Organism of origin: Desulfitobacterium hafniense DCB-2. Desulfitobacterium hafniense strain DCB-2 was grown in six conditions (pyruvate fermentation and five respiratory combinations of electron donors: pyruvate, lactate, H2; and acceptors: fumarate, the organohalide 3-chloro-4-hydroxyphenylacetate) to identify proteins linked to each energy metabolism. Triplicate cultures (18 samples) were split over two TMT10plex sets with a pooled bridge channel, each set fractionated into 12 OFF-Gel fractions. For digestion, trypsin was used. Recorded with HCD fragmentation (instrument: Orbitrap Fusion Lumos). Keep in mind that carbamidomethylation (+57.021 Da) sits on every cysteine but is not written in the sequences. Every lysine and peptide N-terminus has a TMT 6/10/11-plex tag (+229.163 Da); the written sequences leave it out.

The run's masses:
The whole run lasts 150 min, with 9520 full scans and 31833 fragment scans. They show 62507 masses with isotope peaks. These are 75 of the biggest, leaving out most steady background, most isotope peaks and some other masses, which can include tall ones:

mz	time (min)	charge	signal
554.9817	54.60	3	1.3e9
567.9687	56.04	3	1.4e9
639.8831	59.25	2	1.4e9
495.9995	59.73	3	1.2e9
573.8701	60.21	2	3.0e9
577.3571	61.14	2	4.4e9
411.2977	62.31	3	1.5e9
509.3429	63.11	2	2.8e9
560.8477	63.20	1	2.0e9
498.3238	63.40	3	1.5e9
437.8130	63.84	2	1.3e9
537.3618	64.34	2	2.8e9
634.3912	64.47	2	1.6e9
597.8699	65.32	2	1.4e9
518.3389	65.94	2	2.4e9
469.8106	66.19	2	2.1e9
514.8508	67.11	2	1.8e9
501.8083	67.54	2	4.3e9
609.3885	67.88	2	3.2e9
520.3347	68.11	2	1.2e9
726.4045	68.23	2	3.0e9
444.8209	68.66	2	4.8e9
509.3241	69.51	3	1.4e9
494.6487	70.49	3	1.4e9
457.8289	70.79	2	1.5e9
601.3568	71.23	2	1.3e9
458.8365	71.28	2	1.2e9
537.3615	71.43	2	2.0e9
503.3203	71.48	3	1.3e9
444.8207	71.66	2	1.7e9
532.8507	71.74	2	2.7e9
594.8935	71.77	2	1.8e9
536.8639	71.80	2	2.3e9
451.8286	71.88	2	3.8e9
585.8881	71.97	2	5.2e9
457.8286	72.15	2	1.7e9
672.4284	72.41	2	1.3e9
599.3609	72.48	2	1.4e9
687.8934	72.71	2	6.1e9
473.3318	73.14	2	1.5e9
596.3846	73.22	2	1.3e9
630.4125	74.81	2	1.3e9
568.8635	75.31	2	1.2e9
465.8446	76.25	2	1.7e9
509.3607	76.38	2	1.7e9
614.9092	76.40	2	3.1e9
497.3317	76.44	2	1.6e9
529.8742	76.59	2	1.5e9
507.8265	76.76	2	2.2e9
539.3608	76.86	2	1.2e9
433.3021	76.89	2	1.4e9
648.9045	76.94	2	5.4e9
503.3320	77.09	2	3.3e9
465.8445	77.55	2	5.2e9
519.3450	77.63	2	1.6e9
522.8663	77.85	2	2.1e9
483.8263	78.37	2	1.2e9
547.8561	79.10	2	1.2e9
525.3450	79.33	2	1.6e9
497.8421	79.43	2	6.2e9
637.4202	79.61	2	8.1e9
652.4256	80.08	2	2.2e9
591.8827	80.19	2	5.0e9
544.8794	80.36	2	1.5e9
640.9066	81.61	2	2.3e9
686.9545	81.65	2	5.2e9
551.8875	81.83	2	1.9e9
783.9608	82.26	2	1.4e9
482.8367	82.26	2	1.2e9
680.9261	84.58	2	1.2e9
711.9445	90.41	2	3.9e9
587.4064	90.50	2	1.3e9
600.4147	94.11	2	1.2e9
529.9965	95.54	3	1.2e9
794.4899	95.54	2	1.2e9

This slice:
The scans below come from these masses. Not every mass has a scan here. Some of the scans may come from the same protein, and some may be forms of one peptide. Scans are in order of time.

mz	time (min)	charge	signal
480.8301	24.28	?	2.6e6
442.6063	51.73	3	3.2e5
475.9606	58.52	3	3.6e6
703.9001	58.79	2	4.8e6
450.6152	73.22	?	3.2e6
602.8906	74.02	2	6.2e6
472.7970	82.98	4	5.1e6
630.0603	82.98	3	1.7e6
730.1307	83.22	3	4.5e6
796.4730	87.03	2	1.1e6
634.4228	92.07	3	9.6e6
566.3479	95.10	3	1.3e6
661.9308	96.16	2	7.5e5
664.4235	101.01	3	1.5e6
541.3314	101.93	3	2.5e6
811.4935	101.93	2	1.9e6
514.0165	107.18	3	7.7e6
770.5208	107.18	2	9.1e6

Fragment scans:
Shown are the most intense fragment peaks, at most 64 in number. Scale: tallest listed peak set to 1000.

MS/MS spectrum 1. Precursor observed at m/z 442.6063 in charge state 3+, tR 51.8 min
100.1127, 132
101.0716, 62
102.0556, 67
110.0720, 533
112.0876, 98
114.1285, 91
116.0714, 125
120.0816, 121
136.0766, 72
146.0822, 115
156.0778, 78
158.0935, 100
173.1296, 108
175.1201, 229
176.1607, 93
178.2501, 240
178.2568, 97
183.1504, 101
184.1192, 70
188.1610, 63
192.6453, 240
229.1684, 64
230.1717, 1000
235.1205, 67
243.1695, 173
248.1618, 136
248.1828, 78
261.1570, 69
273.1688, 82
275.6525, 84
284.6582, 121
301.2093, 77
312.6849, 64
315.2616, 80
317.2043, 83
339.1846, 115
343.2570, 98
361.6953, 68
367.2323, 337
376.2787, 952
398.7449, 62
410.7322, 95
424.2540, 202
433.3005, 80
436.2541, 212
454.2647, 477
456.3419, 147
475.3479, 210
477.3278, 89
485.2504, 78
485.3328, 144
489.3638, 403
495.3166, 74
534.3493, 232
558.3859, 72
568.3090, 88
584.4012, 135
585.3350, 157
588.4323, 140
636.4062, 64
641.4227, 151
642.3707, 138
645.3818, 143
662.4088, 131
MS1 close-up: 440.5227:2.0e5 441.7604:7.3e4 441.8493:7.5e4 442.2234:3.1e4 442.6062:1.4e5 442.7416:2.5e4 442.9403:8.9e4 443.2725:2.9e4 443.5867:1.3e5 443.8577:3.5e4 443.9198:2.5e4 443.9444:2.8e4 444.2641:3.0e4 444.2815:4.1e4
Peak assignments:
y1 376.2787
y2 477.3278
y3 534.3493
y4 662.4088
b1 367.2323
b1++ 184.1192
b2 454.2647
y4-NH3 645.3818
b2-H2O 436.2541
Imm-Q 101.0716
Imm-H 110.0720
intact tag 230.1717
Best candidate: HSPIQGTK
Confidence in the match: 0.99

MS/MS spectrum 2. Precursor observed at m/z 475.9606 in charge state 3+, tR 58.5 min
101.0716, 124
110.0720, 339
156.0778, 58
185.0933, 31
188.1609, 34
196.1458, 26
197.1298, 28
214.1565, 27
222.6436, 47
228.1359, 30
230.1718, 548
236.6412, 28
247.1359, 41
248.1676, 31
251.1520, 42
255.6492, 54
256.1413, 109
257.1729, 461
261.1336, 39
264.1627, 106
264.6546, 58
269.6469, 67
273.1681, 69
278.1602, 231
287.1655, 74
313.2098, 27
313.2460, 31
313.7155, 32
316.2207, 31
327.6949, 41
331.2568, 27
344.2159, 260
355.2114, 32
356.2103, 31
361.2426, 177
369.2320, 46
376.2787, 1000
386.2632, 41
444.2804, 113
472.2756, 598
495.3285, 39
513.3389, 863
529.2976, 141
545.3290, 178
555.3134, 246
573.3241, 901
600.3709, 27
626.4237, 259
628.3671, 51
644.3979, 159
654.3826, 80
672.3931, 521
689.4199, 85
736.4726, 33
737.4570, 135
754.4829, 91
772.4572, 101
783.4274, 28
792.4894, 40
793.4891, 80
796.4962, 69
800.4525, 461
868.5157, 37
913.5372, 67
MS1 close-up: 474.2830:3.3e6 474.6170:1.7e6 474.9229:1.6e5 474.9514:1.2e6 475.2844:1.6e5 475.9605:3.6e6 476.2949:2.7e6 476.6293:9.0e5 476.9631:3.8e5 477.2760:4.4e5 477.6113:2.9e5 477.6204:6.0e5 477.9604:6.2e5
Peak assignments:
y1 376.2787
y2 513.3389
y2++ 257.1729
y3 626.4237
y3++ 313.7155
y4 754.4829
b1 344.2159
b2 472.2756
b3 573.3241
b4 672.3931
b5 800.4525
b6 913.5372
y2-H2O 495.3285
y4-H2O 736.4726
y4-NH3 737.4570
y4-NH3++ 369.2320
b3-H2O 555.3134
b4-H2O 654.3826
b5-NH3 783.4274
a1 316.2207
a2 444.2804
a3 545.3290
a4 644.3979
a5 772.4572
internal VQ 228.1359
internal LH 251.1520
Imm-Q 101.0716
Imm-H 110.0720
intact tag 230.1718
Best candidate: NQTVQLHK
Confidence in the match: 0.99

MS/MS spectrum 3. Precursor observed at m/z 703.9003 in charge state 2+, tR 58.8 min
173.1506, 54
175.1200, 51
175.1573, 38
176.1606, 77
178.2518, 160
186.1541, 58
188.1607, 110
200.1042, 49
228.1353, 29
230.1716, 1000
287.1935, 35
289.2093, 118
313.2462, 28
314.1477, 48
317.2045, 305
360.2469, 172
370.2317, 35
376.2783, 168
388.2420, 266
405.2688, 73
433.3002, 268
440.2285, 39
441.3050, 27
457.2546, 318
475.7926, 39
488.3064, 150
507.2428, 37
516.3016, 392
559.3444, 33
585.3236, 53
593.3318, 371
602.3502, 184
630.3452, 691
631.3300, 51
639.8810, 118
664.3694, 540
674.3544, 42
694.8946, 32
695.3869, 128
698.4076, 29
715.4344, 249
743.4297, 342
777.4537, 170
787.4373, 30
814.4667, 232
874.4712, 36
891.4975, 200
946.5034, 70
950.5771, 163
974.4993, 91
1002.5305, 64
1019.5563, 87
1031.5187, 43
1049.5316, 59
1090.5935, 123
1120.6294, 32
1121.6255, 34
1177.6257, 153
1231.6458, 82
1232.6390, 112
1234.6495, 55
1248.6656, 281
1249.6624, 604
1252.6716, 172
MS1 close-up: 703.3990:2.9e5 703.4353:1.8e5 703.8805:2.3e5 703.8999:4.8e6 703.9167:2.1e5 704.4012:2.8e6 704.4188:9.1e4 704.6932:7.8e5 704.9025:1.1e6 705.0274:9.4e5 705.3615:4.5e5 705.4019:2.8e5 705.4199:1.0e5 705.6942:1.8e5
Peak assignments:
y1 376.2783
y2 433.3002
y3 593.3318
y4 664.3694
y5 777.4537
y6 891.4975
y7 1019.5563
y8 1090.5935
b1 317.2045
b2 388.2420
b3 516.3016
b4 630.3452
b5 743.4297
b6 814.4667
b7 974.4993
b8 1031.5187
y6-NH3 874.4712
y7-NH3 1002.5305
b2-H2O 370.2317
a1 289.2093
a2 360.2469
a3 488.3064
a4 602.3502
a5 715.4344
a7 946.5034
p-H2O++ 694.8946
p-NH3++ 695.3869
internal AQ 200.1042
internal NI 228.1353
internal AQN 314.1477
intact tag 230.1716
Best candidate: SAQNIACGK
Confidence in the match: 0.99

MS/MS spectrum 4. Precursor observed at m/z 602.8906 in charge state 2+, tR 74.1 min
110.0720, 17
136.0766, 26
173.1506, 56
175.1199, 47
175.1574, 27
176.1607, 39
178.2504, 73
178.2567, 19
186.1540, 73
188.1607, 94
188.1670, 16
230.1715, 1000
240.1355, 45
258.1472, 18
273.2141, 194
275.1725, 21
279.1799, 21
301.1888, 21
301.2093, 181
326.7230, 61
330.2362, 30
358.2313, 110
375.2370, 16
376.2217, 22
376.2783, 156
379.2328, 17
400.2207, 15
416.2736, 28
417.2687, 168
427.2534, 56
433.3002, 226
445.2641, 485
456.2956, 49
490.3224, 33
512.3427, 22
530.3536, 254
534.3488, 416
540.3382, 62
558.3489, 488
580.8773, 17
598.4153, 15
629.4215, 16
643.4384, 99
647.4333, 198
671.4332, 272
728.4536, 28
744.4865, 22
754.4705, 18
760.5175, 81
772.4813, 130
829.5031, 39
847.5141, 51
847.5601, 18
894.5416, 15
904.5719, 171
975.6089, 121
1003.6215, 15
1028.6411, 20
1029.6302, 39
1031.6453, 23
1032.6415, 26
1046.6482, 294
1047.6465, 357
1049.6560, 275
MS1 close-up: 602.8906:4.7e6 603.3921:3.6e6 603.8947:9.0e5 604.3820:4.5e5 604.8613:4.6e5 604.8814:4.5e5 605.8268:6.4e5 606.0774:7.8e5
Peak assignments:
y1 376.2783
y2 433.3002
y3 534.3488
y4 647.4333
y5 760.5175
y7 904.5719
b1 301.2093
b2 358.2313
b3 445.2641
b4 558.3489
b5 671.4332
b6 772.4813
b7 829.5031
y2-NH3 416.2736
y4-H2O 629.4215
b3-H2O 427.2534
b4-H2O 540.3382
b6-H2O 754.4705
a1 273.2141
a2 330.2362
a3 417.2687
a4 530.3536
a5 643.4384
a6 744.4865
internal GSL-H2O 240.1355
internal GSL 258.1472
intact tag 230.1715
Best candidate: AGSLITGK
Confidence in the match: 0.99

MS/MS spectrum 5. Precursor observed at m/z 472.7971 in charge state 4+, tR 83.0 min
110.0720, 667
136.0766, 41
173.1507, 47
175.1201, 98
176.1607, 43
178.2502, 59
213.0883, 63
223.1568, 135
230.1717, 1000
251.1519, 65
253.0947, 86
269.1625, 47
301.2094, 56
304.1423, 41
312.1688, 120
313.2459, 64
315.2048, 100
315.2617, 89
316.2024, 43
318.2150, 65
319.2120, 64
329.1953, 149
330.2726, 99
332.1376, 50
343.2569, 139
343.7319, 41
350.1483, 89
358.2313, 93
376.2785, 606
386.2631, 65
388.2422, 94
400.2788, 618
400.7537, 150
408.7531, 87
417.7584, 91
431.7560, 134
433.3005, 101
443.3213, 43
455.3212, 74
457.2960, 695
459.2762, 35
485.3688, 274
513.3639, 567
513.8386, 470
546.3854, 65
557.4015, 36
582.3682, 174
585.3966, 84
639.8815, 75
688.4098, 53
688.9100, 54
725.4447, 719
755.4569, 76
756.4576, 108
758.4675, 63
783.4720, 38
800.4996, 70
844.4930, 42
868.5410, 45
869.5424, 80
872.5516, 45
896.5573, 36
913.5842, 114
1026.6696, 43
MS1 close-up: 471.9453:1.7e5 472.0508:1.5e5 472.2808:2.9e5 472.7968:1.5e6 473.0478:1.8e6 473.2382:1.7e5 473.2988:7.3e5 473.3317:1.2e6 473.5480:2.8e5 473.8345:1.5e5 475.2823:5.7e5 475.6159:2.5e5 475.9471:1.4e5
Peak assignments:
y1 175.1201
y3 329.1953
y4++ 343.7319
y5 800.4996
y5++ 400.7537
y6 913.5842
y6++ 457.2960
y7 1026.6696
y7++ 513.8386
y8++ 582.3682
y9++ 639.8815
y10++ 688.4098
y10+++ 459.2762
b1 343.2569
b2 400.2788
b3 513.3639
b5 725.4447
b6++ 431.7560
y3-NH3 312.1688
y5-NH3 783.4720
y6-NH3 896.5573
b6-H2O 844.4930
a1 315.2617
a3 485.3688
internal PD 213.0883
internal HI-CO 223.1568
internal HI 251.1519
internal DH 253.0947
internal PDH 350.1483
internal KP 455.3212
internal LNK 585.3966
Imm-H 110.0720
intact tag 230.1717
y10++ M+1 688.9100
Best candidate: IGIPDHILNKPGR
Confidence in the match: 0.99

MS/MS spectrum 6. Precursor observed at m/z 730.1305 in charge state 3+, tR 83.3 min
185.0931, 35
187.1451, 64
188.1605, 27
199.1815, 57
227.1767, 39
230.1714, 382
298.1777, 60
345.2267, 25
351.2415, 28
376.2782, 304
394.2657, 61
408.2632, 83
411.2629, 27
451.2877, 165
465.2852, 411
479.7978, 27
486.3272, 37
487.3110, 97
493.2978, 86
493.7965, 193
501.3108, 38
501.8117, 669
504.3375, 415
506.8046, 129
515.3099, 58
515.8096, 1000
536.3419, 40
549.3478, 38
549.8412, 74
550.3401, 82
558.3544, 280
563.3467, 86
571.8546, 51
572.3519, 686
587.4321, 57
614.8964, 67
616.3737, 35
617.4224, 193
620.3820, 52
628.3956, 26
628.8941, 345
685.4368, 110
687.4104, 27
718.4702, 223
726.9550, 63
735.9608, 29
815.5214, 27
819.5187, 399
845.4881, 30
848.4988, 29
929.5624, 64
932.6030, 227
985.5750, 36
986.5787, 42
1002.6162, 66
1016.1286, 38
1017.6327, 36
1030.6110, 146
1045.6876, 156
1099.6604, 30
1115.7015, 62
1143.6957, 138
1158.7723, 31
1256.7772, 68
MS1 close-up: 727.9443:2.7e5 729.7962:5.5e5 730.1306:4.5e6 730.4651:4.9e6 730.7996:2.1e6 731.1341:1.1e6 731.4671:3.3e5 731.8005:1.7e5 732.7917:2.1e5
Peak assignments:
y1 376.2782
y2 504.3375
y3 617.4224
y4 718.4702
y5 819.5187
y6 932.6030
y7 1045.6876
y8 1158.7723
b1 587.4321
b2++ 351.2415
b3 815.5214
b3++ 408.2632
b4 929.5624
b4++ 465.2852
b5 1030.6110
b5++ 515.8096
b6 1143.6957
b6++ 572.3519
b7 1256.7772
b7++ 628.8941
b8++ 685.4368
b9++ 735.9608
y2-H2O 486.3272
y2-NH3 487.3110
b5-H2O++ 506.8046
b6-H2O++ 563.3467
b7-NH3++ 620.3820
b9-H2O++ 726.9550
a5 1002.6162
a6 1115.7015
internal II-CO 199.1815
internal II 227.1767
intact tag 230.1714
Best candidate: KNNNTIIITTIQK
Confidence in the match: 0.99

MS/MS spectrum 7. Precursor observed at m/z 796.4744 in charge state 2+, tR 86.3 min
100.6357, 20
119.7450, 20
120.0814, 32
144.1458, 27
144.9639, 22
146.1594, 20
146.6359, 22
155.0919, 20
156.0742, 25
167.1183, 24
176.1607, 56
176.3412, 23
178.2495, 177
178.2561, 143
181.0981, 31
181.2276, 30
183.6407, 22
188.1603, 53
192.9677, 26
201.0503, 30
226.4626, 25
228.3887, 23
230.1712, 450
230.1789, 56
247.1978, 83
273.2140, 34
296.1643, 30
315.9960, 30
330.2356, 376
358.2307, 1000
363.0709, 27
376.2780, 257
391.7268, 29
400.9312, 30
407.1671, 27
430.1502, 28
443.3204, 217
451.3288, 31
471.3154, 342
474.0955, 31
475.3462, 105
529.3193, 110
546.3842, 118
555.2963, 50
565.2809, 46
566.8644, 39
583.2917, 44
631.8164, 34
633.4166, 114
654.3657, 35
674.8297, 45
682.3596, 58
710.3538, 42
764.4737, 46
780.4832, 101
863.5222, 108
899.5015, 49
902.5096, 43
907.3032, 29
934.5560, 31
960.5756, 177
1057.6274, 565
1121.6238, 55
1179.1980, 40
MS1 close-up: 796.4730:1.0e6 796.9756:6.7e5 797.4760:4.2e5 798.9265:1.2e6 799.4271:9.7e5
Peak assignments:
y1 376.2780
y2 475.3462
y3 546.3842
y4 633.4166
y5 780.4832
y8 1121.6238
b1 358.2307
b2 471.3154
y6-CH4SO 863.5222
y7-CH4SO 960.5756
y8-CH4SO 1057.6274
a1 330.2356
a2 443.3204
p-CH4SO++ 764.4737
Imm-F 120.0814
intact tag 230.1712
Best candidate: QIPPM[Oxidation]FSAVK
Confidence in the match: 0.85

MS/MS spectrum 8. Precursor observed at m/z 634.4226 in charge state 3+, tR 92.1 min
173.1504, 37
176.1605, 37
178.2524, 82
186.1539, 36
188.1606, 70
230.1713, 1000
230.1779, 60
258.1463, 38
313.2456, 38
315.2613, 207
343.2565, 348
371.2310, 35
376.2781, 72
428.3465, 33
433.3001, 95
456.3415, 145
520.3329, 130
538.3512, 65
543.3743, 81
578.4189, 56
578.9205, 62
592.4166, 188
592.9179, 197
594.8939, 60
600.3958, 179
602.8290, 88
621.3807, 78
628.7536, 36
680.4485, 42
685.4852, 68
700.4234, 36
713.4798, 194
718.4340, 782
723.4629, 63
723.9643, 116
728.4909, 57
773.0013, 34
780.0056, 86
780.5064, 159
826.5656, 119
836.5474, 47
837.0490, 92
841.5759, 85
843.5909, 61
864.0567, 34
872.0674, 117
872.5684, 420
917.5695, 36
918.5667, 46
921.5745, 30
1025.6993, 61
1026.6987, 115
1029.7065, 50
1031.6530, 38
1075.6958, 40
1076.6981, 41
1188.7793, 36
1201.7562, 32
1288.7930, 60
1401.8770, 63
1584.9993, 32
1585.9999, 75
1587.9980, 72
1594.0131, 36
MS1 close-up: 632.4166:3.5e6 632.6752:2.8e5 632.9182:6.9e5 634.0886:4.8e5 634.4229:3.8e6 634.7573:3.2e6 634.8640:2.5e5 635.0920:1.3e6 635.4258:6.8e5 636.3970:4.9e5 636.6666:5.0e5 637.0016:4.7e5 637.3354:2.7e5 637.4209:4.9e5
Peak assignments:
y1 376.2781
y2 433.3001
y3 520.3329
y4 621.3807
y5 718.4340
y6 1075.6958
y6++ 538.3512
y7 1188.7793
y7++ 594.8939
y10++ 723.4629
y11++ 780.0056
b1 343.2565
b2 456.3415
b3 543.3743
b4 600.3958
b5 713.4798
b6 826.5656
b7++ 592.4166
y5-H2O 700.4234
a1 315.2613
a2 428.3465
a5 685.4852
internal ISG 258.1463
internal ISGI 371.2310
intact tag 230.1713
b7++ M+1 592.9179
y11++ M+1 780.5064
y6 M+1 1076.6981
Best candidate: IISGILKPTSGK
Confidence in the match: 0.99

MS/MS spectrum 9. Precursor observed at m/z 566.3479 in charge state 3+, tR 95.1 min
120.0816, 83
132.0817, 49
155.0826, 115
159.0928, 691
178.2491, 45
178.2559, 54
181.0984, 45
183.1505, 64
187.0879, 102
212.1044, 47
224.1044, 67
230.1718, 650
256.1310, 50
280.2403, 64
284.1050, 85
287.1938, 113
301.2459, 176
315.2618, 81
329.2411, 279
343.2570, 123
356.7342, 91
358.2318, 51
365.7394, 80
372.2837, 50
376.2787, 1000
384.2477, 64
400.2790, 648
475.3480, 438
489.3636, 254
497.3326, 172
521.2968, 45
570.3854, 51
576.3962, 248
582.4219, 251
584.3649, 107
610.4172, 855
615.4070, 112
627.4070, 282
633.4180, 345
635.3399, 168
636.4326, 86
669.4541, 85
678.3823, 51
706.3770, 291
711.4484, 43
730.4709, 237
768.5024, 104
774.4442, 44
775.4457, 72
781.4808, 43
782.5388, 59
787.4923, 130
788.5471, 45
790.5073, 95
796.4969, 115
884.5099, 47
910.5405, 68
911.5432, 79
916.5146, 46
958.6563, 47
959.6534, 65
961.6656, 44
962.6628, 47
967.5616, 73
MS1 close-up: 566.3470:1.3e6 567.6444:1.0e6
Peak assignments:
y1 376.2787
y2 475.3480
y3 576.3962
y4 633.4180
y5 730.4709
y5++ 365.7394
y6 787.4923
b1 329.2411
b2 400.2790
b3 497.3326
b4 610.4172
b5 796.4969
b6 910.5405
b7 967.5616
y4-H2O 615.4070
y5-H2O++ 356.7342
y7-NH3 884.5099
a1 301.2459
a2 372.2837
a4 582.4219
a5 768.5024
internal GP 155.0826
internal GPG 212.1044
internal PGT 256.1310
Imm-W 159.0928
intact tag 230.1718
b6 M+1 911.5432
Best candidate: VAPLWNGPGTVK
Confidence in the match: 0.99

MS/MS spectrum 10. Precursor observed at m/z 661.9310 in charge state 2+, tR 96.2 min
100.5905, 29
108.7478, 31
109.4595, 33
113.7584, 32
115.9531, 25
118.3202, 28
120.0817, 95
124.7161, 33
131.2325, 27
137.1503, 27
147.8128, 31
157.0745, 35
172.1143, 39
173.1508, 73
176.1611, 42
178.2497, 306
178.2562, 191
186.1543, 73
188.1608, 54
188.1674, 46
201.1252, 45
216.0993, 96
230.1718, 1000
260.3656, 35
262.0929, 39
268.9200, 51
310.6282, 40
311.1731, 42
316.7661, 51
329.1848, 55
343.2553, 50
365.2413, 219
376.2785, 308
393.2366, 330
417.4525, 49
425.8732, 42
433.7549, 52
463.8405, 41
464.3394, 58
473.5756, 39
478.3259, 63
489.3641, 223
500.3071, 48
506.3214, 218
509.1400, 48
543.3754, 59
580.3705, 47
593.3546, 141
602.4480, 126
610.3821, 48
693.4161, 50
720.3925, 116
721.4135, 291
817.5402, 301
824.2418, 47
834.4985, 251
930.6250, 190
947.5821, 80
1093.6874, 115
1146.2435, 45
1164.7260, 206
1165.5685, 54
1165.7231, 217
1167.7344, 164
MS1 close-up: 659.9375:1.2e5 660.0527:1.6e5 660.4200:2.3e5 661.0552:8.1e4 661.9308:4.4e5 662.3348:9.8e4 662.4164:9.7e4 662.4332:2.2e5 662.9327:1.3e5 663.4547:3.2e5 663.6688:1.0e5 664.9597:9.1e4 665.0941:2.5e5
Peak assignments:
y1 376.2785
y2 489.3641
y3 602.4480
y5 817.5402
y6 930.6250
b1 393.2366
b2 506.3214
b3 593.3546
b4 721.4135
b5 834.4985
b6 947.5821
a1 365.2413
a2 478.3259
a4 693.4161
internal ISQ-H2O 311.1731
internal ISQ 329.1848
intact tag 230.1718
Best candidate: YISQLLK
Confidence in the match: 0.98

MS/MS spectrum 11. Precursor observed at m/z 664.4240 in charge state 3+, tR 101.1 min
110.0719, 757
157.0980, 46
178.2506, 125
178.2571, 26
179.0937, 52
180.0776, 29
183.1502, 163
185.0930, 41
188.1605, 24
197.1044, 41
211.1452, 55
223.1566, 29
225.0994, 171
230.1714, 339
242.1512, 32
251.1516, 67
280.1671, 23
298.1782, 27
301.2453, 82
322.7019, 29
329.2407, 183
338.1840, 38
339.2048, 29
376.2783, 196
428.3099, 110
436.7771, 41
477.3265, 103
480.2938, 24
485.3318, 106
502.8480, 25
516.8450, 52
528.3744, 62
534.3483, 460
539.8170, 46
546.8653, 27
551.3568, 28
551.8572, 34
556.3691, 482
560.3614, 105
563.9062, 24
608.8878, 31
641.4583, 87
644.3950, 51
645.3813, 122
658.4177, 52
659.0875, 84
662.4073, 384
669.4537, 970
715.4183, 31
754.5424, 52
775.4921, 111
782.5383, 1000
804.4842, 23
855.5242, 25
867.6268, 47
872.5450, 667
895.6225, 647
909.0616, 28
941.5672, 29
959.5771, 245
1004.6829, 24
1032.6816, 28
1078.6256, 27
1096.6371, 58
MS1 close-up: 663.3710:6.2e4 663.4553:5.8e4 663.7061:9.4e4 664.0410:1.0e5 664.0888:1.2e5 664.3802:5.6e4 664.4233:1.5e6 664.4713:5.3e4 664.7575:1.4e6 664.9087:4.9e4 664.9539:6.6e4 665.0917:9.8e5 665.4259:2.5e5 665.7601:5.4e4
Compared with scan 1, the neutral mass is about 665.45 Da heavier. Recurring here: that scan's y1, y2, y3 and y4. Shifted by that mass, divided by the ion's charge: that scan's b1 to 1032.6816 (b8 here), b1++ to 516.8450 (b8++ here).
Peak assignments:
y1 376.2783
y2 477.3265
y3 534.3483
y4 662.4073
y5 775.4921
y6 872.5450
y6++ 436.7771
y7 959.5771
y7++ 480.2938
y8 1096.6371
b1 329.2407
b2 428.3099
b3 485.3318
b4 556.3691
b5 669.4537
b6 782.5383
b7 895.6225
b8 1032.6816
b8++ 516.8450
b9++ 560.3614
b10++ 608.8878
y4-H2O 644.3950
y4-NH3 645.3813
y4-H2O++ 322.7019
y6-NH3 855.5242
y7-H2O 941.5672
y8-H2O 1078.6256
y8-H2O++ 539.8170
b9-H2O++ 551.3568
a1 301.2453
a4 528.3744
a5 641.4583
a6 754.5424
a7 867.6268
a8 1004.6829
p-H2O+++ 658.4177
internal VG 157.0980
internal PI-CO 183.1502
internal SP 185.0930
internal HS-CO 197.1044
internal PI 211.1452
internal LH-CO 223.1566
internal HS 225.0994
internal IQ 242.1512
internal LH 251.1516
internal SPI-H2O 280.1671
internal SPI 298.1782
internal LHS 338.1840
internal PIQ 339.2048
Imm-H 110.0719
intact tag 230.1714
b9-H2O++ M+1 551.8572
Best candidate: VVGALLLHSPIQGTK
Confidence in the match: 0.99

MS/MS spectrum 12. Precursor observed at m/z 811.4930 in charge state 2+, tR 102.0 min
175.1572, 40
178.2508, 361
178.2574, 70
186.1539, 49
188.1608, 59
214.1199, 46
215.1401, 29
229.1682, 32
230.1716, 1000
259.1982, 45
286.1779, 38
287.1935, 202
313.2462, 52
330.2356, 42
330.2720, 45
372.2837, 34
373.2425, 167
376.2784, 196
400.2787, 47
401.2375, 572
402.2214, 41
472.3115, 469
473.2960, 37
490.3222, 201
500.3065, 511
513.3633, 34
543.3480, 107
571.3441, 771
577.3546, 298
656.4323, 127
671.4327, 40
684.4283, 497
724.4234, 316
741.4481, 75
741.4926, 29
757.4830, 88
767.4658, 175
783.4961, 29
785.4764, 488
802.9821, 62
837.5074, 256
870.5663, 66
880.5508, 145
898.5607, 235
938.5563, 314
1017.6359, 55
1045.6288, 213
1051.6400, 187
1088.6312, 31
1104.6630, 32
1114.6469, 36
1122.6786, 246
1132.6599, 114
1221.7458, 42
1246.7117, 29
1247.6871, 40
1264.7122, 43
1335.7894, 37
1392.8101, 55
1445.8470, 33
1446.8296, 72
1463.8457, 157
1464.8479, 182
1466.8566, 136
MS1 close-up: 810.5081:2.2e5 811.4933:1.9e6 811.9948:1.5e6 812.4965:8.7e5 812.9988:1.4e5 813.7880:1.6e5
Peak assignments:
y1 376.2784
y2 490.3222
y3 577.3546
y4 724.4234
y5 837.5074
y6 938.5563
y7 1051.6400
y8 1122.6786
y9 1221.7458
y10 1335.7894
b1 287.1935
b2 401.2375
b3 500.3065
b4 571.3441
b5 684.4283
b6 785.4764
b7 898.5607
b8 1045.6288
b9 1132.6599
b10 1246.7117
y2-NH3 473.2960
y8-H2O 1104.6630
b6-H2O 767.4658
b7-H2O 880.5508
b9-H2O 1114.6469
a1 259.1982
a2 373.2425
a3 472.3115
a4 543.3480
a5 656.4323
a6 757.4830
a7 870.5663
a8 1017.6359
p-NH3++ 802.9821
internal NV 214.1199
internal LT 215.1401
internal ALT 286.1779
intact tag 230.1716
Best candidate: GNVALTLFSNK
Confidence in the match: 0.99

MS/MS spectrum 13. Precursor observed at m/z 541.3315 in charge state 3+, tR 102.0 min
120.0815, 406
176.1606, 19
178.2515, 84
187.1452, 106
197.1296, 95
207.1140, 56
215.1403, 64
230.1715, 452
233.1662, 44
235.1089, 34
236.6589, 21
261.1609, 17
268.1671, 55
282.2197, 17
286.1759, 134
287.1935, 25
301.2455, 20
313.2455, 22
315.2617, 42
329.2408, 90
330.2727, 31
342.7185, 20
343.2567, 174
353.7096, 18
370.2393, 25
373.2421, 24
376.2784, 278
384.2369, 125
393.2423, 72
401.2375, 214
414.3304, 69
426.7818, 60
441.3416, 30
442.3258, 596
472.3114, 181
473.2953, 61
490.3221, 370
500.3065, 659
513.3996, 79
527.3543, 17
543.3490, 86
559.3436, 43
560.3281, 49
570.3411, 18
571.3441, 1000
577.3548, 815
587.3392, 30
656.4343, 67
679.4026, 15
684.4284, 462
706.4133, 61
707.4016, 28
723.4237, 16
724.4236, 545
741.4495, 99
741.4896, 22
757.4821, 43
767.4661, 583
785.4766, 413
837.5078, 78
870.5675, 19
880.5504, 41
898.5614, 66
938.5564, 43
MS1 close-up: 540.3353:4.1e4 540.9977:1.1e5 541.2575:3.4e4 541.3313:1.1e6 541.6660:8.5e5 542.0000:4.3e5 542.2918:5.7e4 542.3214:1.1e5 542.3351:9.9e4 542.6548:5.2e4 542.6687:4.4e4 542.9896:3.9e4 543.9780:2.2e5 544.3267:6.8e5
The same neutral mass as scan 12, in a different charge state and at about the same time. Recurring here: scan 12's b6, b7, y1, y2, y3, y4, y5 and y6.
Peak assignments:
y1 376.2784
y2 490.3221
y3 577.3548
y4 724.4236
y5 837.5078
y6 938.5564
b1 287.1935
b2 401.2375
b3 500.3065
b4 571.3441
b5 684.4284
b6 785.4766
b7 898.5614
y2-NH3 473.2953
y3-H2O 559.3436
y3-NH3 560.3281
y4-H2O 706.4133
y4-NH3 707.4016
y4-H2O++ 353.7096
b6-H2O 767.4661
b7-H2O 880.5504
a2 373.2421
a3 472.3114
a4 543.3490
a5 656.4343
a6 757.4821
a7 870.5675
internal LT-CO 187.1452
internal LT-H2O 197.1296
internal FS-CO 207.1140
internal LT 215.1403
internal LF-CO 233.1662
internal FS 235.1089
internal LF 261.1609
internal ALT-H2O 268.1671
internal ALT 286.1759
Imm-F 120.0815
intact tag 230.1715
Best candidate: GNVALTLFSNK
Confidence in the match: 0.99

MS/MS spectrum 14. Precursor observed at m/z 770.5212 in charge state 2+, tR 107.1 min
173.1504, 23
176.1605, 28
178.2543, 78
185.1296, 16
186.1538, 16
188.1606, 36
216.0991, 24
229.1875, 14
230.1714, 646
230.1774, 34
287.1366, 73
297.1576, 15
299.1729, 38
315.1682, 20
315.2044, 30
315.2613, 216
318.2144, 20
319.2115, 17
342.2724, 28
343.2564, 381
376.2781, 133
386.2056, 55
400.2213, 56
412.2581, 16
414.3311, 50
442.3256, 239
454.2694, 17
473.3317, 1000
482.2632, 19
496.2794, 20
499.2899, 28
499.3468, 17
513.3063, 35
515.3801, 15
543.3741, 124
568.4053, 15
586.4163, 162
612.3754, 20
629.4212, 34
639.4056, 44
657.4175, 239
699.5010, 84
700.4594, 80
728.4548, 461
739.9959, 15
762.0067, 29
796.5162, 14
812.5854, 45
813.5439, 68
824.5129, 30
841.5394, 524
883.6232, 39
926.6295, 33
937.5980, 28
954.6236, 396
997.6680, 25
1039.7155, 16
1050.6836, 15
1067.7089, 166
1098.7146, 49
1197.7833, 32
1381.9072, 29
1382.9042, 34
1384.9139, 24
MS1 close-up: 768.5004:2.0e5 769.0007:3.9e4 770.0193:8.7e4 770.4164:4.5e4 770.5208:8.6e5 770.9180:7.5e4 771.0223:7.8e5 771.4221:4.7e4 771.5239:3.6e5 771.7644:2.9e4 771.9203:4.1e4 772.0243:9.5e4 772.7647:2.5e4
Peak assignments:
y1 376.2781
y2 473.3317
y3 586.4163
y4 699.5010
y5 812.5854
y6 883.6232
y7 997.6680
y8 1098.7146
y9 1197.7833
b1 343.2564
b2 442.3256
b3 543.3741
b4 657.4175
b5 728.4548
b6 841.5394
b7 954.6236
b8 1067.7089
y3-H2O 568.4053
b4-H2O 639.4056
b6-NH3 824.5129
b7-NH3 937.5980
b8-NH3 1050.6836
a1 315.2613
a2 414.3311
a3 515.3801
a4 629.4212
a5 700.4594
a6 813.5439
a7 926.6295
a8 1039.7155
p-NH3++ 762.0067
internal AL 185.1296
internal TN 216.0991
internal TNA 287.1366
internal VTN-H2O 297.1576
internal NAL 299.1729
internal VTN 315.1682
internal VTNA 386.2056
internal TNAL 400.2213
internal NALL 412.2581
intact tag 230.1714
Best candidate: IVTNALLLPK
Confidence in the match: 0.99

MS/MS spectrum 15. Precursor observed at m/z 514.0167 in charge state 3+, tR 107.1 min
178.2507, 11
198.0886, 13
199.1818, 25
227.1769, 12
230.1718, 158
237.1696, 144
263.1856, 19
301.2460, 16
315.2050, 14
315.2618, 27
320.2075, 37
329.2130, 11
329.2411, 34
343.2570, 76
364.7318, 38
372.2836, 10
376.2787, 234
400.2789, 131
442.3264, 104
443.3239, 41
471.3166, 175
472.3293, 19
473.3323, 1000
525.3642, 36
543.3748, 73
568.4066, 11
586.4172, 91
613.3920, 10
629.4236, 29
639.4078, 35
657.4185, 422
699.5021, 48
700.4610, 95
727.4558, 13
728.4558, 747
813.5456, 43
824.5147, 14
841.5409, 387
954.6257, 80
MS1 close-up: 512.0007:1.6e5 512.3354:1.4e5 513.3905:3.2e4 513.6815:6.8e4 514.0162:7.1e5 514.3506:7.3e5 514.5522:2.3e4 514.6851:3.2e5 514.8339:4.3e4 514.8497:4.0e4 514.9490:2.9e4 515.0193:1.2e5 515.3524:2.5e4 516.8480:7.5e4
The same neutral mass as scan 14, in a different charge state and at about the same time. Shared peaks include scan 14's b4, b5, b6, b7, y1, y2, y3 and y4.
Peak assignments:
y1 376.2787
y2 473.3323
y2++ 237.1696
y3 586.4172
y4 699.5021
b1 343.2570
b2 442.3264
b3 543.3748
b4 657.4185
b5 728.4558
b6 841.5409
b7 954.6257
y3-H2O 568.4066
b3-H2O 525.3642
b4-H2O 639.4078
b6-NH3 824.5147
a1 315.2618
a4 629.4236
a5 700.4610
a6 813.5456
internal LL-CO 199.1818
internal LL 227.1769
intact tag 230.1718
Best candidate: IVTNALLLPK
Confidence in the match: 0.99

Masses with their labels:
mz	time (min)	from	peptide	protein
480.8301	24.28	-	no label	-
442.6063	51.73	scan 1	HSPIQGTK	histidine kinase (B8FSV5)
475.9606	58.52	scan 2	NQTVQLHK	histidine kinase (B8FSV5)
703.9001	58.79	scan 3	SAQNIACGK	histidine kinase (B8FSV5)
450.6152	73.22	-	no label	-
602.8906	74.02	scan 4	AGSLITGK	Type I restriction enzyme endonuclease subunit (B8FSI0)
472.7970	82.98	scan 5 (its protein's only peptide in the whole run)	IGIPDHILNKPGR	Metal dependent phosphohydrolase (B8G0P3) (rests on one peptide)
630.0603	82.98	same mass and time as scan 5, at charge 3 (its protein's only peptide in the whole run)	IGIPDHILNKPGR	Metal dependent phosphohydrolase (B8G0P3) (rests on one peptide)
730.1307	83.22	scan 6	KNNNTIIITTIQK	Type I restriction enzyme endonuclease subunit (B8FSI0)
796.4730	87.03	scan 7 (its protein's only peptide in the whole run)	QIPPM[Oxidation]FSAVK	truB (rests on one peptide)
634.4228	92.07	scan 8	IISGILKPTSGK	ABC transporter related (B8FVR6)
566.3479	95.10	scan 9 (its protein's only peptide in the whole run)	VAPLWNGPGTVK	Baseplate J family protein (B8FZ55) (rests on one peptide)
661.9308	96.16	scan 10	YISQLLK	Type I restriction enzyme endonuclease subunit (B8FSI0)
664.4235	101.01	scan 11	VVGALLLHSPIQGTK	histidine kinase (B8FSV5)
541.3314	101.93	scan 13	GNVALTLFSNK	Type I restriction enzyme endonuclease subunit (B8FSI0)
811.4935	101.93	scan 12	GNVALTLFSNK	Type I restriction enzyme endonuclease subunit (B8FSI0)
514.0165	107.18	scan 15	IVTNALLLPK	ABC transporter related (B8FVR6)
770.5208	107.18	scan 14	IVTNALLLPK	ABC transporter related (B8FVR6)

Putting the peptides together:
- Scans 1, 2, 3 and 11: 4 peptides of histidine kinase (Dhaf_2285, B8FSV5). These scans cover residues 34-41, 189-203 and 381-389 of its 510 residues.
- Scans 4, 6, 10, 12 and 13: 4 peptides of Type I restriction enzyme endonuclease subunit (Dhaf_3955, B8FSI0). These scans cover residues 100-110, 372-384, 594-601 and 886-892 of its 1042 residues.
- Scans 8, 14 and 15: 2 peptides of ABC transporter related (Dhaf_4465, B8FVR6). These scans cover residues 76-87 and 466-475 of its 649 residues.